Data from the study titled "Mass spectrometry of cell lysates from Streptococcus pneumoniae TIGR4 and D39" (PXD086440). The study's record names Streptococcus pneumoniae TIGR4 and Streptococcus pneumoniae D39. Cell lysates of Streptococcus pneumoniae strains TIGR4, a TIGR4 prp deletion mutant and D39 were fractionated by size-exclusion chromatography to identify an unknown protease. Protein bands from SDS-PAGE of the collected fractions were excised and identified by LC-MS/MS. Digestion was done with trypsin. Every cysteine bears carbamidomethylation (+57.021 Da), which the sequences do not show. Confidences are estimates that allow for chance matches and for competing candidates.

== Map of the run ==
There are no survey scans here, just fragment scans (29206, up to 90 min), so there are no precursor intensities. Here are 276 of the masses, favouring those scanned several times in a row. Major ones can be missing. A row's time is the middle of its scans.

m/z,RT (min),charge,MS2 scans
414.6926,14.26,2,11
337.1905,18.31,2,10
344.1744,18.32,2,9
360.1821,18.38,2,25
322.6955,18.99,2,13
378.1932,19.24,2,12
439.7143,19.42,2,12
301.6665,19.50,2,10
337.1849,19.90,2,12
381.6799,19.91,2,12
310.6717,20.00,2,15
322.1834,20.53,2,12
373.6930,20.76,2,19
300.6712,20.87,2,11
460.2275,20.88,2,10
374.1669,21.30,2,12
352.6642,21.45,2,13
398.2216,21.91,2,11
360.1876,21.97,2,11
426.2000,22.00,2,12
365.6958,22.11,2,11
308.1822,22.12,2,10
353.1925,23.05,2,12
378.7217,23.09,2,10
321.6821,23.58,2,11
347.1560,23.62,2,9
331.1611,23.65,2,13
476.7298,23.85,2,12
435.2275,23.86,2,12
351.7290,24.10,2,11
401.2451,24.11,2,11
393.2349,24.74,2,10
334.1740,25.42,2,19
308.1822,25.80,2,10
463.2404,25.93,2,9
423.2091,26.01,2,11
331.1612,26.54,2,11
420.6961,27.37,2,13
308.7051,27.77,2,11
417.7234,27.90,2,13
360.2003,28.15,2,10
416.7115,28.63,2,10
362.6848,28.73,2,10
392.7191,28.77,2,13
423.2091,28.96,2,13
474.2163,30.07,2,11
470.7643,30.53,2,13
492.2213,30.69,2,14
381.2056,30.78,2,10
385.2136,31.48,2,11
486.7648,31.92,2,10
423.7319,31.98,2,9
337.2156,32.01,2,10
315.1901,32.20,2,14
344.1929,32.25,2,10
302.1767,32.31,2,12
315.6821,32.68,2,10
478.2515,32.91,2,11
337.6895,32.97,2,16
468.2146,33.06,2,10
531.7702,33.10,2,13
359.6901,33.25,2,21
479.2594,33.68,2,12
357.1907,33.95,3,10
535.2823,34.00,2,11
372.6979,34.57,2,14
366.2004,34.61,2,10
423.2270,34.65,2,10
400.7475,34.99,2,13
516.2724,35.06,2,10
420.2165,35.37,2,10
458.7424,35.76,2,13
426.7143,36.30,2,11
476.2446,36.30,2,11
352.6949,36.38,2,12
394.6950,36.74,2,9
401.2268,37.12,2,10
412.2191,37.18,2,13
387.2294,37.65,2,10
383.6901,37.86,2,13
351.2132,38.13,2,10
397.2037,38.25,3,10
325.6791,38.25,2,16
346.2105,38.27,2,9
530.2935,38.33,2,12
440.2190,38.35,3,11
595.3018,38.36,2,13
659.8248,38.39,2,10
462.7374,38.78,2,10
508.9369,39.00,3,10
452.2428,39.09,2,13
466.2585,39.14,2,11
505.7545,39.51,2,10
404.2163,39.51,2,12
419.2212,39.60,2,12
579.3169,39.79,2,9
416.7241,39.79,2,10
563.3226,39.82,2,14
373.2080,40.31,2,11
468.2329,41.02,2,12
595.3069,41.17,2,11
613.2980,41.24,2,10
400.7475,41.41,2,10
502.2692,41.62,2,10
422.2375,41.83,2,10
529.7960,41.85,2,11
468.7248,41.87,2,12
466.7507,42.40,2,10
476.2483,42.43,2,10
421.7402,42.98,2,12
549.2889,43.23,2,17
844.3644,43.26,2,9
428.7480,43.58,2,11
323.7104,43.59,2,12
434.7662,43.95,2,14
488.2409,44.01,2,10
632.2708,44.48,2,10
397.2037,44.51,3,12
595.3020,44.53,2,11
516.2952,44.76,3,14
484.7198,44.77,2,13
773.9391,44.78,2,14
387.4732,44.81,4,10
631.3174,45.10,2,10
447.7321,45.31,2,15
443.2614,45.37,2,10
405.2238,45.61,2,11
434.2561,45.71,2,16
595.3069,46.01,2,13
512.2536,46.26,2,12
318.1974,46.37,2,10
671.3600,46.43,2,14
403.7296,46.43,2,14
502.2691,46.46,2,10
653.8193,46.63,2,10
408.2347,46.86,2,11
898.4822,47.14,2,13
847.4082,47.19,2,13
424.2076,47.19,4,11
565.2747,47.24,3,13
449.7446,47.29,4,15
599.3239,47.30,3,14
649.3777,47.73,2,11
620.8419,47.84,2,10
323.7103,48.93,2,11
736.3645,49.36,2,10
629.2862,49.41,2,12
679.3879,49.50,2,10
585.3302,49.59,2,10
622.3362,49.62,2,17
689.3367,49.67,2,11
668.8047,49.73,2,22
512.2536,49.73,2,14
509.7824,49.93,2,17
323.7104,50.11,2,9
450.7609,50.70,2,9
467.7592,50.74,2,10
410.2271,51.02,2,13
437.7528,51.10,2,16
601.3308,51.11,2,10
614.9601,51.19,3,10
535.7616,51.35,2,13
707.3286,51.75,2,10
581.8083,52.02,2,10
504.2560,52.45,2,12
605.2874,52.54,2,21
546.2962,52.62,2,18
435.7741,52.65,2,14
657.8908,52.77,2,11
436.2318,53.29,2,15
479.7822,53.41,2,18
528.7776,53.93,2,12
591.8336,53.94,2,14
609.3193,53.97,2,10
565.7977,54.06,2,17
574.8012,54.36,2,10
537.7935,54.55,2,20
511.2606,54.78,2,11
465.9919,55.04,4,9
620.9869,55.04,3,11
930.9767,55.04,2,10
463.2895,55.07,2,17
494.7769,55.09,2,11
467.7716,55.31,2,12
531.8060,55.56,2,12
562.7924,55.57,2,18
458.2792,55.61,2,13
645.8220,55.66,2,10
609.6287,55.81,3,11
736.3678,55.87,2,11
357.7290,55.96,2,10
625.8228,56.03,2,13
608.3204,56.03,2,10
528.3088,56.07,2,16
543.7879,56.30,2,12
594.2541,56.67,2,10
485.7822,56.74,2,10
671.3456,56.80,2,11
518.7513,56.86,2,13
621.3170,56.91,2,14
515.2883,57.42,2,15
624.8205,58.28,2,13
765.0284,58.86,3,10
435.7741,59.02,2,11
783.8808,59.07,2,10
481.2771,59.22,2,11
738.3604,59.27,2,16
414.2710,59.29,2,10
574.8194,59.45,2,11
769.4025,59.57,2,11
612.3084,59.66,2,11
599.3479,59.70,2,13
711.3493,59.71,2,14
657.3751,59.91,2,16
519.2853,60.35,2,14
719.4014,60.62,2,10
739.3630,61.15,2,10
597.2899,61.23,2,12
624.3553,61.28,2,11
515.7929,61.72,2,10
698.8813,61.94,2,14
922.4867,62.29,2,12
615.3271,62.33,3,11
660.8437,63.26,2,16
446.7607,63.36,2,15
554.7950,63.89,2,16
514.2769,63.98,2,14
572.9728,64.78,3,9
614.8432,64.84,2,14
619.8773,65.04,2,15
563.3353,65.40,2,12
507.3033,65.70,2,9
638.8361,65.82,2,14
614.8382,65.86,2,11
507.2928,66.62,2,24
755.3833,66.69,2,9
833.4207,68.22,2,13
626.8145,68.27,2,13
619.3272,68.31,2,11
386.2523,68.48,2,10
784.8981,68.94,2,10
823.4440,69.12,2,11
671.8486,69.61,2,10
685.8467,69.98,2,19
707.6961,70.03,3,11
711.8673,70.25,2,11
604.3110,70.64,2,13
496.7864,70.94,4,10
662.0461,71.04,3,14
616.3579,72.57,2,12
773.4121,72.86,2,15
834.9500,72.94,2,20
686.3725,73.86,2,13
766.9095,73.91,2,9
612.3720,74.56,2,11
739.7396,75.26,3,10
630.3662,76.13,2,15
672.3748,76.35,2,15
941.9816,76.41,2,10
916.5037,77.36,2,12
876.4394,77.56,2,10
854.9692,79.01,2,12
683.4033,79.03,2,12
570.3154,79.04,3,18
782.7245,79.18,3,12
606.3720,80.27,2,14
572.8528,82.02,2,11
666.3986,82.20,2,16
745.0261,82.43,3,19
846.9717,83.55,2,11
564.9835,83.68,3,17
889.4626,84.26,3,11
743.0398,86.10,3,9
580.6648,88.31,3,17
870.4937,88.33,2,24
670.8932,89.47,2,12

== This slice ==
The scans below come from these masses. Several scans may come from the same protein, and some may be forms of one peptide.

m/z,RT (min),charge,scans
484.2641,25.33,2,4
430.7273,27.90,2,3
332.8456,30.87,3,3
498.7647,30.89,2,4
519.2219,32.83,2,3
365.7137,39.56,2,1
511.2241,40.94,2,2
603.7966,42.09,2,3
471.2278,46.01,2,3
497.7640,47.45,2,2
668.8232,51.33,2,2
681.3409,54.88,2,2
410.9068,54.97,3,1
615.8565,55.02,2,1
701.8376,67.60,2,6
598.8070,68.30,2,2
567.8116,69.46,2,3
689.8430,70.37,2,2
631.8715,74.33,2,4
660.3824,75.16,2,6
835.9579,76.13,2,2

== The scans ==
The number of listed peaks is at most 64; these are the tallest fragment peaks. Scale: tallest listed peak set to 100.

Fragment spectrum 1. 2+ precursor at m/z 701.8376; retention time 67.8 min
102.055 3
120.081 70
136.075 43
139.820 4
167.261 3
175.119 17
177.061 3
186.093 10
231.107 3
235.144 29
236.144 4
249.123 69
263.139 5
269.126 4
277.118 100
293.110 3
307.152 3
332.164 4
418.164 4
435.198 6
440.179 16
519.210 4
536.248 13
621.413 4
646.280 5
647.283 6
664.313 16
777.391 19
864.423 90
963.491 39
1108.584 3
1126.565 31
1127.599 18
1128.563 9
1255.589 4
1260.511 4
Likeliest peptide: FEYVSLQTMER
Reliability: 0.99
From: Peptidase T (pepT, Q97R31)
Identified fragments:
102.055 3 Imm-E
120.081 70 Imm-F
136.075 43 Imm-Y
139.820 4 ?
167.261 3 ?
175.119 17 y1
177.061 3 ?
186.093 10 ?
231.107 3 ?
235.144 29 internal YV-CO
236.144 4 ?
249.123 69 a2
263.139 5 internal YV
269.126 4 ?
277.118 100 b2
293.110 3 internal EY
307.152 3 ?
332.164 4 ?
418.164 4 ?
435.198 6 y3
440.179 16 b3
519.210 4 ?
536.248 13 y4
621.413 4 ?
646.280 5 ?
647.283 6 y5-NH3
664.313 16 y5
777.391 19 y6
864.423 90 y7
963.491 39 y8
1108.584 3 ?
1126.565 31 y9
1127.599 18 ?
1128.563 9 ?
1255.589 4 y10
1260.511 4 ?

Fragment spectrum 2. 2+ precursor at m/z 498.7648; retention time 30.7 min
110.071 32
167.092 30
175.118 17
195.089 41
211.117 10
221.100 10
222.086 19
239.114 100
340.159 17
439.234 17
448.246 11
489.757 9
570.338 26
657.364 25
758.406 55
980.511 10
Likeliest peptide: THTSPVQAR
Reliability: 0.99
From: Phenylalanine--tRNA ligase alpha subunit (pheS, Q04LU1)
Identified fragments:
110.071 32 Imm-H
167.092 30 ?
175.118 17 y1
195.089 41 ?
211.117 10 a2
221.100 10 b2-H2O
222.086 19 ?
239.114 100 b2
340.159 17 b3
439.234 17 y8-H2O(2+)
448.246 11 y8(2+)
489.757 9 p-H2O(2+)
570.338 26 y5
657.364 25 y6
758.406 55 y7
980.511 10 ?

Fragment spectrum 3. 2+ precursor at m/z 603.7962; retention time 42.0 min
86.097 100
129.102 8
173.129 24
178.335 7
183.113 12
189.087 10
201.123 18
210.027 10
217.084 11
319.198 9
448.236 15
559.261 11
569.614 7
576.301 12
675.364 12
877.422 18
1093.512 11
Likeliest peptide: ISESDVQEATK
Reliability: 0.99
From: Signal recognition particle protein (ffh, A0A0H2ZM11)
Identified fragments:
86.097 100 Imm-L/I
129.102 8 y1-H2O
173.129 24 a2
178.335 7 ?
183.113 12 b2-H2O
189.087 10 internal SE-CO
201.123 18 b2
210.027 10 ?
217.084 11 internal SE
319.198 9 y3
448.236 15 y4
559.261 11 y5-NH3
569.614 7 ?
576.301 12 y5
675.364 12 y6
877.422 18 y8
1093.512 11 y10

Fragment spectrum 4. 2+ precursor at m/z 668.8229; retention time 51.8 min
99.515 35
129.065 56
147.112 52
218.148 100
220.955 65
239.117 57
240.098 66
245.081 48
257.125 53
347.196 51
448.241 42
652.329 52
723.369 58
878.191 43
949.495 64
Likeliest peptide: QQLDEAGFTEAK
Reliability: 0.99
From: Nicotinate phosphoribosyltransferase (pncB, A0A0H2ZM51)
Identified fragments:
99.515 35 ?
129.065 56 internal AG
147.112 52 y1
218.148 100 y2
220.955 65 ?
239.117 57 b2-H2O
240.098 66 b2-NH3
245.081 48 ?
257.125 53 b2
347.196 51 y3
448.241 42 y4
652.329 52 y6
723.369 58 y7
878.191 43 ?
949.495 64 ?

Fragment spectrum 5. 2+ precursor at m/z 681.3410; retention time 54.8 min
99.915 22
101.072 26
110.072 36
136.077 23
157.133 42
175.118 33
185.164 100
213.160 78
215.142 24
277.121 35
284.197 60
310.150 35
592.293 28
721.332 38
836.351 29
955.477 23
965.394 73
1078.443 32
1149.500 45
Likeliest peptide: IVAIEDETGQMR
Reliability: 0.99
From: Nicotinate phosphoribosyltransferase (pncB, A0A0H2ZM51)
Identified fragments:
99.915 22 ?
101.072 26 Imm-Q
110.072 36 ?
136.077 23 ?
157.133 42 ?
175.118 33 y1
185.164 100 a2
213.160 78 b2
215.142 24 ?
277.121 35 ?
284.197 60 b3
310.150 35 ?
592.293 28 y5
721.332 38 y6
836.351 29 y7
955.477 23 ?
965.394 73 y8
1078.443 32 ?
1149.500 45 y10

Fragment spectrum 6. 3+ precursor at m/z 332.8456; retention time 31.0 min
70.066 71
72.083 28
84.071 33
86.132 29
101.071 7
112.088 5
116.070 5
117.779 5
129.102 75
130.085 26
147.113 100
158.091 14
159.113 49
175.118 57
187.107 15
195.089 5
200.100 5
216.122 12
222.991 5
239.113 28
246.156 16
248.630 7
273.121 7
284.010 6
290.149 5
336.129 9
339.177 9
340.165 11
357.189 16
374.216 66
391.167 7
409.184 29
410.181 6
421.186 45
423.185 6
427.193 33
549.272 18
Same neutral mass as scan 2, in a different charge state and at about the same time. The peaks in common include that scan's b2, b3 and y1.
Likeliest peptide: THTSPVQAR
Reliability: 0.99
From: Phenylalanine--tRNA ligase alpha subunit (pheS, Q04LU1)
Identified fragments:
70.066 71 Imm-P
72.083 28 Imm-V
84.071 33 ?
86.132 29 ?
101.071 7 Imm-Q
112.088 5 Imm-R-NH3
116.070 5 ?
117.779 5 ?
129.102 75 ?
130.085 26 ?
147.113 100 ?
158.091 14 y1-NH3
159.113 49 ?
175.118 57 y1
187.107 15 ?
195.089 5 ?
200.100 5 ?
216.122 12 ?
222.991 5 ?
239.113 28 b2
246.156 16 y2
248.630 7 ?
273.121 7 ?
284.010 6 ?
290.149 5 ?
336.129 9 ?
339.177 9 ?
340.165 11 b3
357.189 16 y3-NH3
374.216 66 y3
391.167 7 ?
409.184 29 b4-H2O
410.181 6 ?
421.186 45 ?
423.185 6 ?
427.193 33 b4
549.272 18 ?

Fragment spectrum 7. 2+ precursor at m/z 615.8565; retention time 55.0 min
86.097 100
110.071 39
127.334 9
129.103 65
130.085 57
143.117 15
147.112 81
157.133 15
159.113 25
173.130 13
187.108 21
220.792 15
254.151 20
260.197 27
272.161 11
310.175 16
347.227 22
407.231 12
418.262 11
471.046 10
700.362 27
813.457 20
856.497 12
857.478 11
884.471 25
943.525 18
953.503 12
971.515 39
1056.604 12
Likeliest peptide: ALREETLASLK
Reliability: 0.99
From: a variant or close relative of Phenylalanine--tRNA ligase alpha subunit (pheS, Q04LU1)
Identified fragments:
86.097 100 Imm-L/I
110.071 39 ?
127.334 9 ?
129.103 65 y1-H2O
130.085 57 y1-NH3
143.117 15 ?
147.112 81 y1
157.133 15 a2
159.113 25 ?
173.130 13 ?
187.108 21 ?
220.792 15 ?
254.151 20 internal LAS-H2O
260.197 27 y2
272.161 11 internal LAS
310.175 16 ?
347.227 22 y3
407.231 12 b7(2+)
418.262 11 y4
471.046 10 ?
700.362 27 b6
813.457 20 b7
856.497 12 ?
857.478 11 ?
884.471 25 b8
943.525 18 a9
953.503 12 b9-H2O
971.515 39 b9
1056.604 12 ?

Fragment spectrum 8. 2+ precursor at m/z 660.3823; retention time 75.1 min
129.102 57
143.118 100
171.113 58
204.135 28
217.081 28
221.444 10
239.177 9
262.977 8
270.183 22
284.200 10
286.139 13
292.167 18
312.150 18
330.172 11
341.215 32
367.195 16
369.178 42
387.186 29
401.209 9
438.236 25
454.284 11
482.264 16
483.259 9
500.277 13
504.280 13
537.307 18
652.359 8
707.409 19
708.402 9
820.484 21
Likeliest peptide: AVDTIIGIVAYKG
Reliability: 0.99
From: Peptidase T (pepT, Q97R31)
Identified fragments:
129.102 57 ?
143.118 100 a2
171.113 58 b2
204.135 28 y2
217.081 28 internal DT
221.444 10 ?
239.177 9 ?
262.977 8 ?
270.183 22 internal GIV
284.200 10 ?
286.139 13 b3
292.167 18 internal YK
312.150 18 ?
330.172 11 ?
341.215 32 ?
367.195 16 y3
369.178 42 b4-H2O
387.186 29 b4
401.209 9 ?
438.236 25 y4
454.284 11 ?
482.264 16 b5-H2O
483.259 9 ?
500.277 13 b5
504.280 13 ?
537.307 18 y5
652.359 8 b7-H2O
707.409 19 y7
708.402 9 ?
820.484 21 y8

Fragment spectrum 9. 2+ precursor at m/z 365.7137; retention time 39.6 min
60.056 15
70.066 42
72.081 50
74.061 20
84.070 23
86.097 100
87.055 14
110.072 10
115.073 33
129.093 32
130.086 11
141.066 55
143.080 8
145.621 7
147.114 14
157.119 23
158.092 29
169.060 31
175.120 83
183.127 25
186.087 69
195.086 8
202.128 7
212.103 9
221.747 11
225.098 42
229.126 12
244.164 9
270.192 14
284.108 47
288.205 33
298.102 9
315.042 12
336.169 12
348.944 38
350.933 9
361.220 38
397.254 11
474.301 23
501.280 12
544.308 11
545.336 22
Likeliest peptide: GGAALSVR
Reliability: 0.95
From: Signal recognition particle protein (ffh, A0A0H2ZM11)
Identified fragments:
60.056 15 ?
70.066 42 ?
72.081 50 Imm-V
74.061 20 ?
84.070 23 ?
86.097 100 Imm-L/I
87.055 14 a2
110.072 10 ?
115.073 33 ?
129.093 32 ?
130.086 11 ?
141.066 55 ?
143.080 8 ?
145.621 7 ?
147.114 14 ?
157.119 23 ?
158.092 29 a3
169.060 31 ?
175.120 83 y1
183.127 25 ?
186.087 69 b3
195.086 8 ?
202.128 7 ?
212.103 9 ?
221.747 11 ?
225.098 42 ?
229.126 12 ?
244.164 9 ?
270.192 14 ?
284.108 47 ?
288.205 33 ?
298.102 9 ?
315.042 12 ?
336.169 12 ?
348.944 38 ?
350.933 9 ?
361.220 38 y3
397.254 11 ?
474.301 23 y4
501.280 12 ?
544.308 11 ?
545.336 22 y5

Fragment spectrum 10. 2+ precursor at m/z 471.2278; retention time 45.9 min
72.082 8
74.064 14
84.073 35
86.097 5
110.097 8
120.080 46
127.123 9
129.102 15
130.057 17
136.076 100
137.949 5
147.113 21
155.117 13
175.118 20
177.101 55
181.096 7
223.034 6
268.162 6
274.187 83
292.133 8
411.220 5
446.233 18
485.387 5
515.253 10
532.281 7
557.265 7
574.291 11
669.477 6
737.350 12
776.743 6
Likeliest peptide: GFYQGDVR
Reliability: 0.99
From: Phenylalanine--tRNA ligase alpha subunit (pheS, Q04LU1)
Identified fragments:
72.082 8 Imm-V
74.064 14 ?
84.073 35 ?
86.097 5 ?
110.097 8 ?
120.080 46 Imm-F
127.123 9 ?
129.102 15 ?
130.057 17 ?
136.076 100 Imm-Y
137.949 5 ?
147.113 21 ?
155.117 13 ?
175.118 20 y1
177.101 55 a2
181.096 7 ?
223.034 6 ?
268.162 6 ?
274.187 83 y2
292.133 8 ?
411.220 5 ?
446.233 18 y4
485.387 5 ?
515.253 10 ?
532.281 7 ?
557.265 7 y5-NH3
574.291 11 y5
669.477 6 ?
737.350 12 y6
776.743 6 ?

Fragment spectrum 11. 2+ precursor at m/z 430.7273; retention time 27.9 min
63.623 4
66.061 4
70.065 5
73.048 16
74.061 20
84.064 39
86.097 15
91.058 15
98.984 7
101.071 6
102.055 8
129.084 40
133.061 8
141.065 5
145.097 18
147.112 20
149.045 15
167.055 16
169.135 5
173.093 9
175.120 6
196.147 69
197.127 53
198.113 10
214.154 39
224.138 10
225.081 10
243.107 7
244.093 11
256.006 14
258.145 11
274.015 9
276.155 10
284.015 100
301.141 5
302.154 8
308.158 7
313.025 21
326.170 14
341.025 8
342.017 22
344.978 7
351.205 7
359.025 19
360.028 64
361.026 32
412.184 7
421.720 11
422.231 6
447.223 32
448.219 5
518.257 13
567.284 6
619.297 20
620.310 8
Likeliest peptide: QITAGNEK
Reliability: 0.99
From: Phenylalanine--tRNA ligase alpha subunit (pheS, Q04LU1)
Identified fragments:
63.623 4 ?
66.061 4 ?
70.065 5 ?
73.048 16 ?
74.061 20 Imm-T
84.064 39 ?
86.097 15 Imm-L/I
91.058 15 ?
98.984 7 ?
101.071 6 a1
102.055 8 Imm-E
129.084 40 ?
133.061 8 ?
141.065 5 ?
145.097 18 ?
147.112 20 y1
149.045 15 ?
167.055 16 ?
169.135 5 ?
173.093 9 ?
175.120 6 ?
196.147 69 ?
197.127 53 ?
198.113 10 ?
214.154 39 a2
224.138 10 b2-H2O
225.081 10 ?
243.107 7 internal AGN
244.093 11 ?
256.006 14 ?
258.145 11 y2-H2O
274.015 9 ?
276.155 10 y2
284.015 100 ?
301.141 5 ?
302.154 8 ?
308.158 7 ?
313.025 21 ?
326.170 14 b3-NH3
341.025 8 ?
342.017 22 ?
344.978 7 ?
351.205 7 ?
359.025 19 ?
360.028 64 ?
361.026 32 ?
412.184 7 ?
421.720 11 p-H2O(2+)
422.231 6 ?
447.223 32 y4
448.219 5 ?
518.257 13 y5
567.284 6 b6-H2O
619.297 20 y6
620.310 8 ?

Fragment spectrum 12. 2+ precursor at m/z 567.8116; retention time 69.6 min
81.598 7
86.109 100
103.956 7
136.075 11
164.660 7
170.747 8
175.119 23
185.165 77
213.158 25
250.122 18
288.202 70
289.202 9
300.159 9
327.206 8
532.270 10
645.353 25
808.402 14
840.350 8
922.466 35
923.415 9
Likeliest peptide: IVNYLEDLR
Reliability: 0.99
From: Nicotinate phosphoribosyltransferase (pncB, A0A0H2ZM51)
Identified fragments:
81.598 7 ?
86.109 100 ?
103.956 7 ?
136.075 11 Imm-Y
164.660 7 ?
170.747 8 ?
175.119 23 y1
185.165 77 a2
213.158 25 b2
250.122 18 ?
288.202 70 y2
289.202 9 ?
300.159 9 ?
327.206 8 b3
532.270 10 y4
645.353 25 y5
808.402 14 ?
840.350 8 ?
922.466 35 y7
923.415 9 ?

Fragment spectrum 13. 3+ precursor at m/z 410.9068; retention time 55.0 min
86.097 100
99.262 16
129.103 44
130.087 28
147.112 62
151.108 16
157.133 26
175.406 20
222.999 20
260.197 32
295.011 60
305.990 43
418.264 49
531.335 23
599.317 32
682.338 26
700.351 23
Same neutral mass as scan 7, at another charge and at about the same time. Shared peaks include that scan's b6, y1, y2 and y4.
Likeliest peptide: ALREETLASLK
Reliability: 0.99
From: a variant or close relative of Phenylalanine--tRNA ligase alpha subunit (pheS, Q04LU1)
Identified fragments:
86.097 100 Imm-L/I
99.262 16 ?
129.103 44 y1-H2O
130.087 28 y1-NH3
147.112 62 y1
151.108 16 ?
157.133 26 a2
175.406 20 ?
222.999 20 ?
260.197 32 y2
295.011 60 ?
305.990 43 ?
418.264 49 y4
531.335 23 ?
599.317 32 b5
682.338 26 ?
700.351 23 b6

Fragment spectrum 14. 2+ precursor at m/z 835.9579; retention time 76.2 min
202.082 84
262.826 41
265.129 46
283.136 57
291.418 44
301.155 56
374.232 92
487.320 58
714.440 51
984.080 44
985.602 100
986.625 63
Likeliest peptide: NSVGDNVSAINLLNIK
Reliability: 0.90
From: Aldehyde-alcohol dehydrogenase (adhE, A0A0H2ZM56)
Identified fragments:
202.082 84 b2
262.826 41 ?
265.129 46 ?
283.136 57 b3-H2O
291.418 44 ?
301.155 56 b3
374.232 92 ?
487.320 58 y4
714.440 51 y6
984.080 44 ?
985.602 100 y9
986.625 63 ?

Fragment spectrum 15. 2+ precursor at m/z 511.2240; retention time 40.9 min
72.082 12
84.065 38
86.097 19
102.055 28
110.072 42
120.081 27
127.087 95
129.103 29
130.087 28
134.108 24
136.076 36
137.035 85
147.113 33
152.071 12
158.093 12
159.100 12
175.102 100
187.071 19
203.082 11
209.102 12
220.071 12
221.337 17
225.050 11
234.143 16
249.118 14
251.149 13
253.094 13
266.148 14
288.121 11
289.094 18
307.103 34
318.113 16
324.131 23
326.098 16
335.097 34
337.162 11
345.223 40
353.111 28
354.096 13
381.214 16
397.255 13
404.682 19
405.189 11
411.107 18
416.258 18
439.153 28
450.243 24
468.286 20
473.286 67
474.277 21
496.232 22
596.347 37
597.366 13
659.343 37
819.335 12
Likeliest peptide: AMDAHDFSK
Reliability: 0.99
From: Phenylalanine--tRNA ligase alpha subunit (pheS, Q04LU1)
Identified fragments:
72.082 12 ?
84.065 38 ?
86.097 19 ?
102.055 28 ?
110.072 42 Imm-H
120.081 27 Imm-F
127.087 95 ?
129.103 29 y1-H2O
130.087 28 y1-NH3
134.108 24 ?
136.076 36 ?
137.035 85 ?
147.113 33 y1
152.071 12 ?
158.093 12 ?
159.100 12 ?
175.102 100 ?
187.071 19 ?
203.082 11 b2
209.102 12 ?
220.071 12 ?
221.337 17 ?
225.050 11 ?
234.143 16 y2
249.118 14 ?
251.149 13 ?
253.094 13 ?
266.148 14 ?
288.121 11 ?
289.094 18 ?
307.103 34 ?
318.113 16 b3
324.131 23 ?
326.098 16 ?
335.097 34 ?
337.162 11 ?
345.223 40 ?
353.111 28 ?
354.096 13 ?
381.214 16 y3
397.255 13 ?
404.682 19 ?
405.189 11 ?
411.107 18 ?
416.258 18 ?
439.153 28 ?
450.243 24 ?
468.286 20 ?
473.286 67 ?
474.277 21 ?
496.232 22 y4
596.347 37 ?
597.366 13 ?
659.343 37 ?
819.335 12 ?

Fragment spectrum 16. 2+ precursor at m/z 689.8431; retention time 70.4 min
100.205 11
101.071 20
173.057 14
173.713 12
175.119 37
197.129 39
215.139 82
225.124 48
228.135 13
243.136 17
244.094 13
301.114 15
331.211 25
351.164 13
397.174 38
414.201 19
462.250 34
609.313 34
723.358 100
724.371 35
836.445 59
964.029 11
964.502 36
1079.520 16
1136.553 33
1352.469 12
Likeliest peptide: ELGDQINFMGVR
Reliability: 0.99
From: Nicotinate phosphoribosyltransferase (pncB, A0A0H2ZM51)
Identified fragments:
100.205 11 ?
101.071 20 Imm-Q
173.057 14 internal GD
173.713 12 ?
175.119 37 y1
197.129 39 ?
215.139 82 a2
225.124 48 b2-H2O
228.135 13 internal IN
243.136 17 b2
244.094 13 internal DQ
301.114 15 internal GDQ
331.211 25 y3
351.164 13 ?
397.174 38 b4-H2O
414.201 19 internal LGDQ
462.250 34 y4
609.313 34 y5
723.358 100 y6
724.371 35 ?
836.445 59 y7
964.029 11 ?
964.502 36 y8
1079.520 16 y9
1136.553 33 y10
1352.469 12 ?

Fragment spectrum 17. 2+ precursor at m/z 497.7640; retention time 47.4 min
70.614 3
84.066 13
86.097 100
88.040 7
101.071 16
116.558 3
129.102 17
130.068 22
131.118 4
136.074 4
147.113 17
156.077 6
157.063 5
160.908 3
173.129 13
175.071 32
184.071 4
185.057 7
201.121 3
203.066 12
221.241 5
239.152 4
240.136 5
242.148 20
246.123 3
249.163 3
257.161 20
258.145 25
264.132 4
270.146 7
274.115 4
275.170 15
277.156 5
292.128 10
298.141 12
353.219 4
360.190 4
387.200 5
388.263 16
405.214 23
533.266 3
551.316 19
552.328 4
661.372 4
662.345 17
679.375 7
Likeliest peptide: DSIQYLQK
Reliability: 0.99
From: Aldehyde-alcohol dehydrogenase (adhE, A0A0H2ZM56)
Identified fragments:
70.614 3 ?
84.066 13 ?
86.097 100 Imm-L/I
88.040 7 a1
101.071 16 Imm-Q
116.558 3 ?
129.102 17 y1-H2O
130.068 22 ?
131.118 4 ?
136.074 4 Imm-Y
147.113 17 y1
156.077 6 ?
157.063 5 ?
160.908 3 ?
173.129 13 internal SI-CO
175.071 32 a2
184.071 4 ?
185.057 7 b2-H2O
201.121 3 internal SI
203.066 12 b2
221.241 5 ?
239.152 4 ?
240.136 5 ?
242.148 20 internal IQ
246.123 3 ?
249.163 3 ?
257.161 20 y2-H2O
258.145 25 y2-NH3
264.132 4 internal QY-CO
270.146 7 ?
274.115 4 ?
275.170 15 y2
277.156 5 internal YL
292.128 10 internal QY
298.141 12 b3-H2O
353.219 4 ?
360.190 4 ?
387.200 5 ?
388.263 16 ?
405.214 23 internal IQY
533.266 3 ?
551.316 19 y4
552.328 4 ?
661.372 4 ?
662.345 17 y5-NH3
679.375 7 y5

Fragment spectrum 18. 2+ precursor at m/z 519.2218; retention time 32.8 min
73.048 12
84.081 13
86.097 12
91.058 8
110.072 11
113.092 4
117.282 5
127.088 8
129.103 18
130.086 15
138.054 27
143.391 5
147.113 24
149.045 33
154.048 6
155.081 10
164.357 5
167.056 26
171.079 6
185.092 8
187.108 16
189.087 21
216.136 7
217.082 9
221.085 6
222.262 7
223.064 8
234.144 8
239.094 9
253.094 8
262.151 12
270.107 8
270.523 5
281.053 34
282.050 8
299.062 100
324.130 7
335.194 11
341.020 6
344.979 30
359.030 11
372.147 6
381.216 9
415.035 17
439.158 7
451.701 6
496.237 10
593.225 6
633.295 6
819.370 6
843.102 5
Against scan 15, the neutral mass is about 16.00 Da heavier. Recurring here: scan 15's y1, y2, y3 and y4.
Likeliest peptide: AM(ox)DAHDFSK
Reliability: 0.60
Close rivals: AMDSHDFSK 0.25
More than one sequence is compatible with the scan.
From: Phenylalanine--tRNA ligase alpha subunit (pheS, Q04LU1), if the peptide is right
Identified fragments, taking the likeliest candidate:
73.048 12 ?
84.081 13 Imm-K-NH3
86.097 12 ?
91.058 8 ?
110.072 11 Imm-H
113.092 4 ?
117.282 5 ?
127.088 8 ?
129.103 18 y1-H2O
130.086 15 y1-NH3
138.054 27 ?
143.391 5 ?
147.113 24 y1
149.045 33 ?
154.048 6 ?
155.081 10 b2-CH4SO
164.357 5 ?
167.056 26 ?
171.079 6 ?
185.092 8 ?
187.108 16 ?
189.087 21 ?
216.136 7 y2-H2O
217.082 9 ?
221.085 6 ?
222.262 7 ?
223.064 8 ?
234.144 8 y2
239.094 9 ?
253.094 8 ?
262.151 12 ?
270.107 8 b3-CH4SO
270.523 5 ?
281.053 34 ?
282.050 8 ?
299.062 100 ?
324.130 7 ?
335.194 11 ?
341.020 6 ?
344.979 30 ?
359.030 11 ?
372.147 6 ?
381.216 9 y3
415.035 17 ?
439.158 7 ?
451.701 6 ?
496.237 10 y4
593.225 6 ?
633.295 6 y5
819.370 6 y7
843.102 5 ?

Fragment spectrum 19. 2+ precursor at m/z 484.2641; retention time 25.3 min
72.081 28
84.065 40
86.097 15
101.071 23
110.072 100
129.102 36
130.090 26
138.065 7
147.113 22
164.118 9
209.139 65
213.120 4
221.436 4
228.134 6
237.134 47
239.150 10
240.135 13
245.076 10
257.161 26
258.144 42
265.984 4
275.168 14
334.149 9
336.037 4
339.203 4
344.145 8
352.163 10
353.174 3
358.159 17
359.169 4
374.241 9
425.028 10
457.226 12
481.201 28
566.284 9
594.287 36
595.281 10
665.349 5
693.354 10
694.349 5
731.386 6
Likeliest peptide: HVDELVQK
Reliability: 0.99
From: Aldehyde-alcohol dehydrogenase (adhE, A0A0H2ZM56)
Identified fragments:
72.081 28 Imm-V
84.065 40 ?
86.097 15 Imm-L/I
101.071 23 Imm-Q
110.072 100 Imm-H
129.102 36 y1-H2O
130.090 26 ?
138.065 7 ?
147.113 22 y1
164.118 9 ?
209.139 65 a2
213.120 4 ?
221.436 4 ?
228.134 6 internal VQ
237.134 47 b2
239.150 10 ?
240.135 13 ?
245.076 10 internal DE
257.161 26 y2-H2O
258.144 42 y2-NH3
265.984 4 ?
275.168 14 y2
334.149 9 b3-H2O
336.037 4 ?
339.203 4 ?
344.145 8 internal VDE
352.163 10 b3
353.174 3 ?
358.159 17 internal DEL
359.169 4 ?
374.241 9 y3
425.028 10 ?
457.226 12 internal VDEL
481.201 28 b4
566.284 9 ?
594.287 36 b5
595.281 10 ?
665.349 5 ?
693.354 10 b6
694.349 5 ?
731.386 6 y6

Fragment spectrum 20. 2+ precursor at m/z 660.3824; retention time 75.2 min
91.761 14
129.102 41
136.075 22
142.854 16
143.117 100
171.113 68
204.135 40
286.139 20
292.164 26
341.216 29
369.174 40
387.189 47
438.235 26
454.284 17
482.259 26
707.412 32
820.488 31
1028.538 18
The same precursor as scan 8 and at about the same time. The peaks in common include that scan's b2, b3, b4, y2, y4, y7 and y8.
Likeliest peptide: AVDTIIGIVAYKG
Reliability: 0.99
From: Peptidase T (pepT, Q97R31)
Identified fragments:
91.761 14 ?
129.102 41 ?
136.075 22 Imm-Y
142.854 16 ?
143.117 100 a2
171.113 68 b2
204.135 40 y2
286.139 20 b3
292.164 26 internal YK
341.216 29 ?
369.174 40 b4-H2O
387.189 47 b4
438.235 26 y4
454.284 17 ?
482.259 26 b5-H2O
707.412 32 y7
820.488 31 y8
1028.538 18 ?

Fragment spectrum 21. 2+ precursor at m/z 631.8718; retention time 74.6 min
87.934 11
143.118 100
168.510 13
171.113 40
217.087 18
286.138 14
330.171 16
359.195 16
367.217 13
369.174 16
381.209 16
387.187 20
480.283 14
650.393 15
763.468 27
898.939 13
Relative to scan 8, the neutral mass is about 57.02 Da lighter. The peaks in common include that scan's b2, b3 and b4. Moved by the same mass: that scan's y4 to 381.209 (y3 here), y5 to 480.283 (y4 here), y7 to 650.393 (y6 here), y8 to 763.468 (y7 here).
Likeliest peptide: AVDTIIGIVAYK
Reliability: 0.99
From: Peptidase T (pepT, Q97R31)
Identified fragments:
87.934 11 ?
143.118 100 a2
168.510 13 ?
171.113 40 b2
217.087 18 ?
286.138 14 b3
330.171 16 ?
359.195 16 ?
367.217 13 ?
369.174 16 b4-H2O
381.209 16 y3
387.187 20 b4
480.283 14 y4
650.393 15 y6
763.468 27 y7
898.939 13 ?

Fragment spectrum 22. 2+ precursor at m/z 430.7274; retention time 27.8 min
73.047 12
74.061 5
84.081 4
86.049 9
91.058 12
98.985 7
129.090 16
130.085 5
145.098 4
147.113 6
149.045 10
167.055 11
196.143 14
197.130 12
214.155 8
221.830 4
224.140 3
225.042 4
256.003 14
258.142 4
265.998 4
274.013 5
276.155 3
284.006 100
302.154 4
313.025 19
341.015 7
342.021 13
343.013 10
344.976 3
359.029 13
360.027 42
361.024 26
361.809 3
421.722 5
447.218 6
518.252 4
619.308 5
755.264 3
Same precursor as scan 11 and at about the same time. The peaks in common include that scan's y1, y2, y4, y5 and y6.
Likeliest peptide: QITAGNEK
Reliability: 0.90
From: Phenylalanine--tRNA ligase alpha subunit (pheS, Q04LU1)
Identified fragments:
73.047 12 ?
74.061 5 Imm-T
84.081 4 Imm-K-NH3
86.049 9 ?
91.058 12 ?
98.985 7 ?
129.090 16 ?
130.085 5 y1-NH3
145.098 4 ?
147.113 6 y1
149.045 10 ?
167.055 11 ?
196.143 14 ?
197.130 12 ?
214.155 8 a2
221.830 4 ?
224.140 3 b2-H2O
225.042 4 ?
256.003 14 ?
258.142 4 y2-H2O
265.998 4 ?
274.013 5 ?
276.155 3 y2
284.006 100 ?
302.154 4 ?
313.025 19 ?
341.015 7 ?
342.021 13 ?
343.013 10 ?
344.976 3 ?
359.029 13 ?
360.027 42 ?
361.024 26 ?
361.809 3 ?
421.722 5 p-H2O(2+)
447.218 6 y4
518.252 4 y5
619.308 5 y6
755.264 3 ?

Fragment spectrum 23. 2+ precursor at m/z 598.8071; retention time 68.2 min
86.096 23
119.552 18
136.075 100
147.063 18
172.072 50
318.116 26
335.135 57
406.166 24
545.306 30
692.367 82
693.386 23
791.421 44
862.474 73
Likeliest peptide: NGYAVFAGLER
Reliability: 0.99
From: Nicotinate phosphoribosyltransferase (pncB, A0A0H2ZM51)
Identified fragments:
86.096 23 Imm-L/I
119.552 18 ?
136.075 100 Imm-Y
147.063 18 ?
172.072 50 b2
318.116 26 ?
335.135 57 b3
406.166 24 b4
545.306 30 y5
692.367 82 y6
693.386 23 ?
791.421 44 ?
862.474 73 y8

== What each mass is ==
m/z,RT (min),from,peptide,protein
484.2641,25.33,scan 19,HVDELVQK,adhE
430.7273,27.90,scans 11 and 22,QITAGNEK,pheS
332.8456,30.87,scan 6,THTSPVQAR,pheS
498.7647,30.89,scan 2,THTSPVQAR,pheS
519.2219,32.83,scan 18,AM(ox)DAHDFSK (uncertain),"pheS, if the peptide is right"
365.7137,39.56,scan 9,GGAALSVR,ffh
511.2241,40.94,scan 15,AMDAHDFSK,pheS
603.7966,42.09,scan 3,ISESDVQEATK,ffh
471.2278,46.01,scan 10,GFYQGDVR,pheS
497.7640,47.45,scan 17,DSIQYLQK,adhE
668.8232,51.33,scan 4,QQLDEAGFTEAK,pncB
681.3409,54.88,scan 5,IVAIEDETGQMR,pncB
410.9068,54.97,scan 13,ALREETLASLK,a variant or close relative of pheS
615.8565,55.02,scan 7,ALREETLASLK,a variant or close relative of pheS
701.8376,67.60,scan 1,FEYVSLQTMER,pepT
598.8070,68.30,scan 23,NGYAVFAGLER,pncB
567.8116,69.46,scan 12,IVNYLEDLR,pncB
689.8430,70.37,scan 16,ELGDQINFMGVR,pncB
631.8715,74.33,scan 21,AVDTIIGIVAYK,pepT
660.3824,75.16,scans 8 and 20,AVDTIIGIVAYKG,pepT
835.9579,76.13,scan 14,NSVGDNVSAINLLNIK,adhE

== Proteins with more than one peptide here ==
- Scans 1, 8, 20 and 21: 3 peptides of Peptidase T (pepT, Q97R31). These scans cover residues 384-407 of its 407 residues.
- Scans 2, 6, 7, 10, 11, 13, 15 and 22: 5 peptides of Phenylalanine--tRNA ligase alpha subunit (pheS, Q04LU1) or of its close relatives. Scan 18 may belong here too.
- Scans 3 and 9: 2 peptides of Signal recognition particle protein (ffh, A0A0H2ZM11). These scans cover residues 23-33 and 257-264 of its 523 residues.
- Scans 4, 5, 12, 16 and 23: 5 peptides of Nicotinate phosphoribosyltransferase (pncB, A0A0H2ZM51). These scans cover residues 45-64, 247-258, 273-284 and 330-341 of its 486 residues.
- Scans 14, 17 and 19: 3 peptides of Aldehyde-alcohol dehydrogenase (adhE, A0A0H2ZM56). These scans cover residues 19-26, 443-458 and 481-488 of its 883 residues.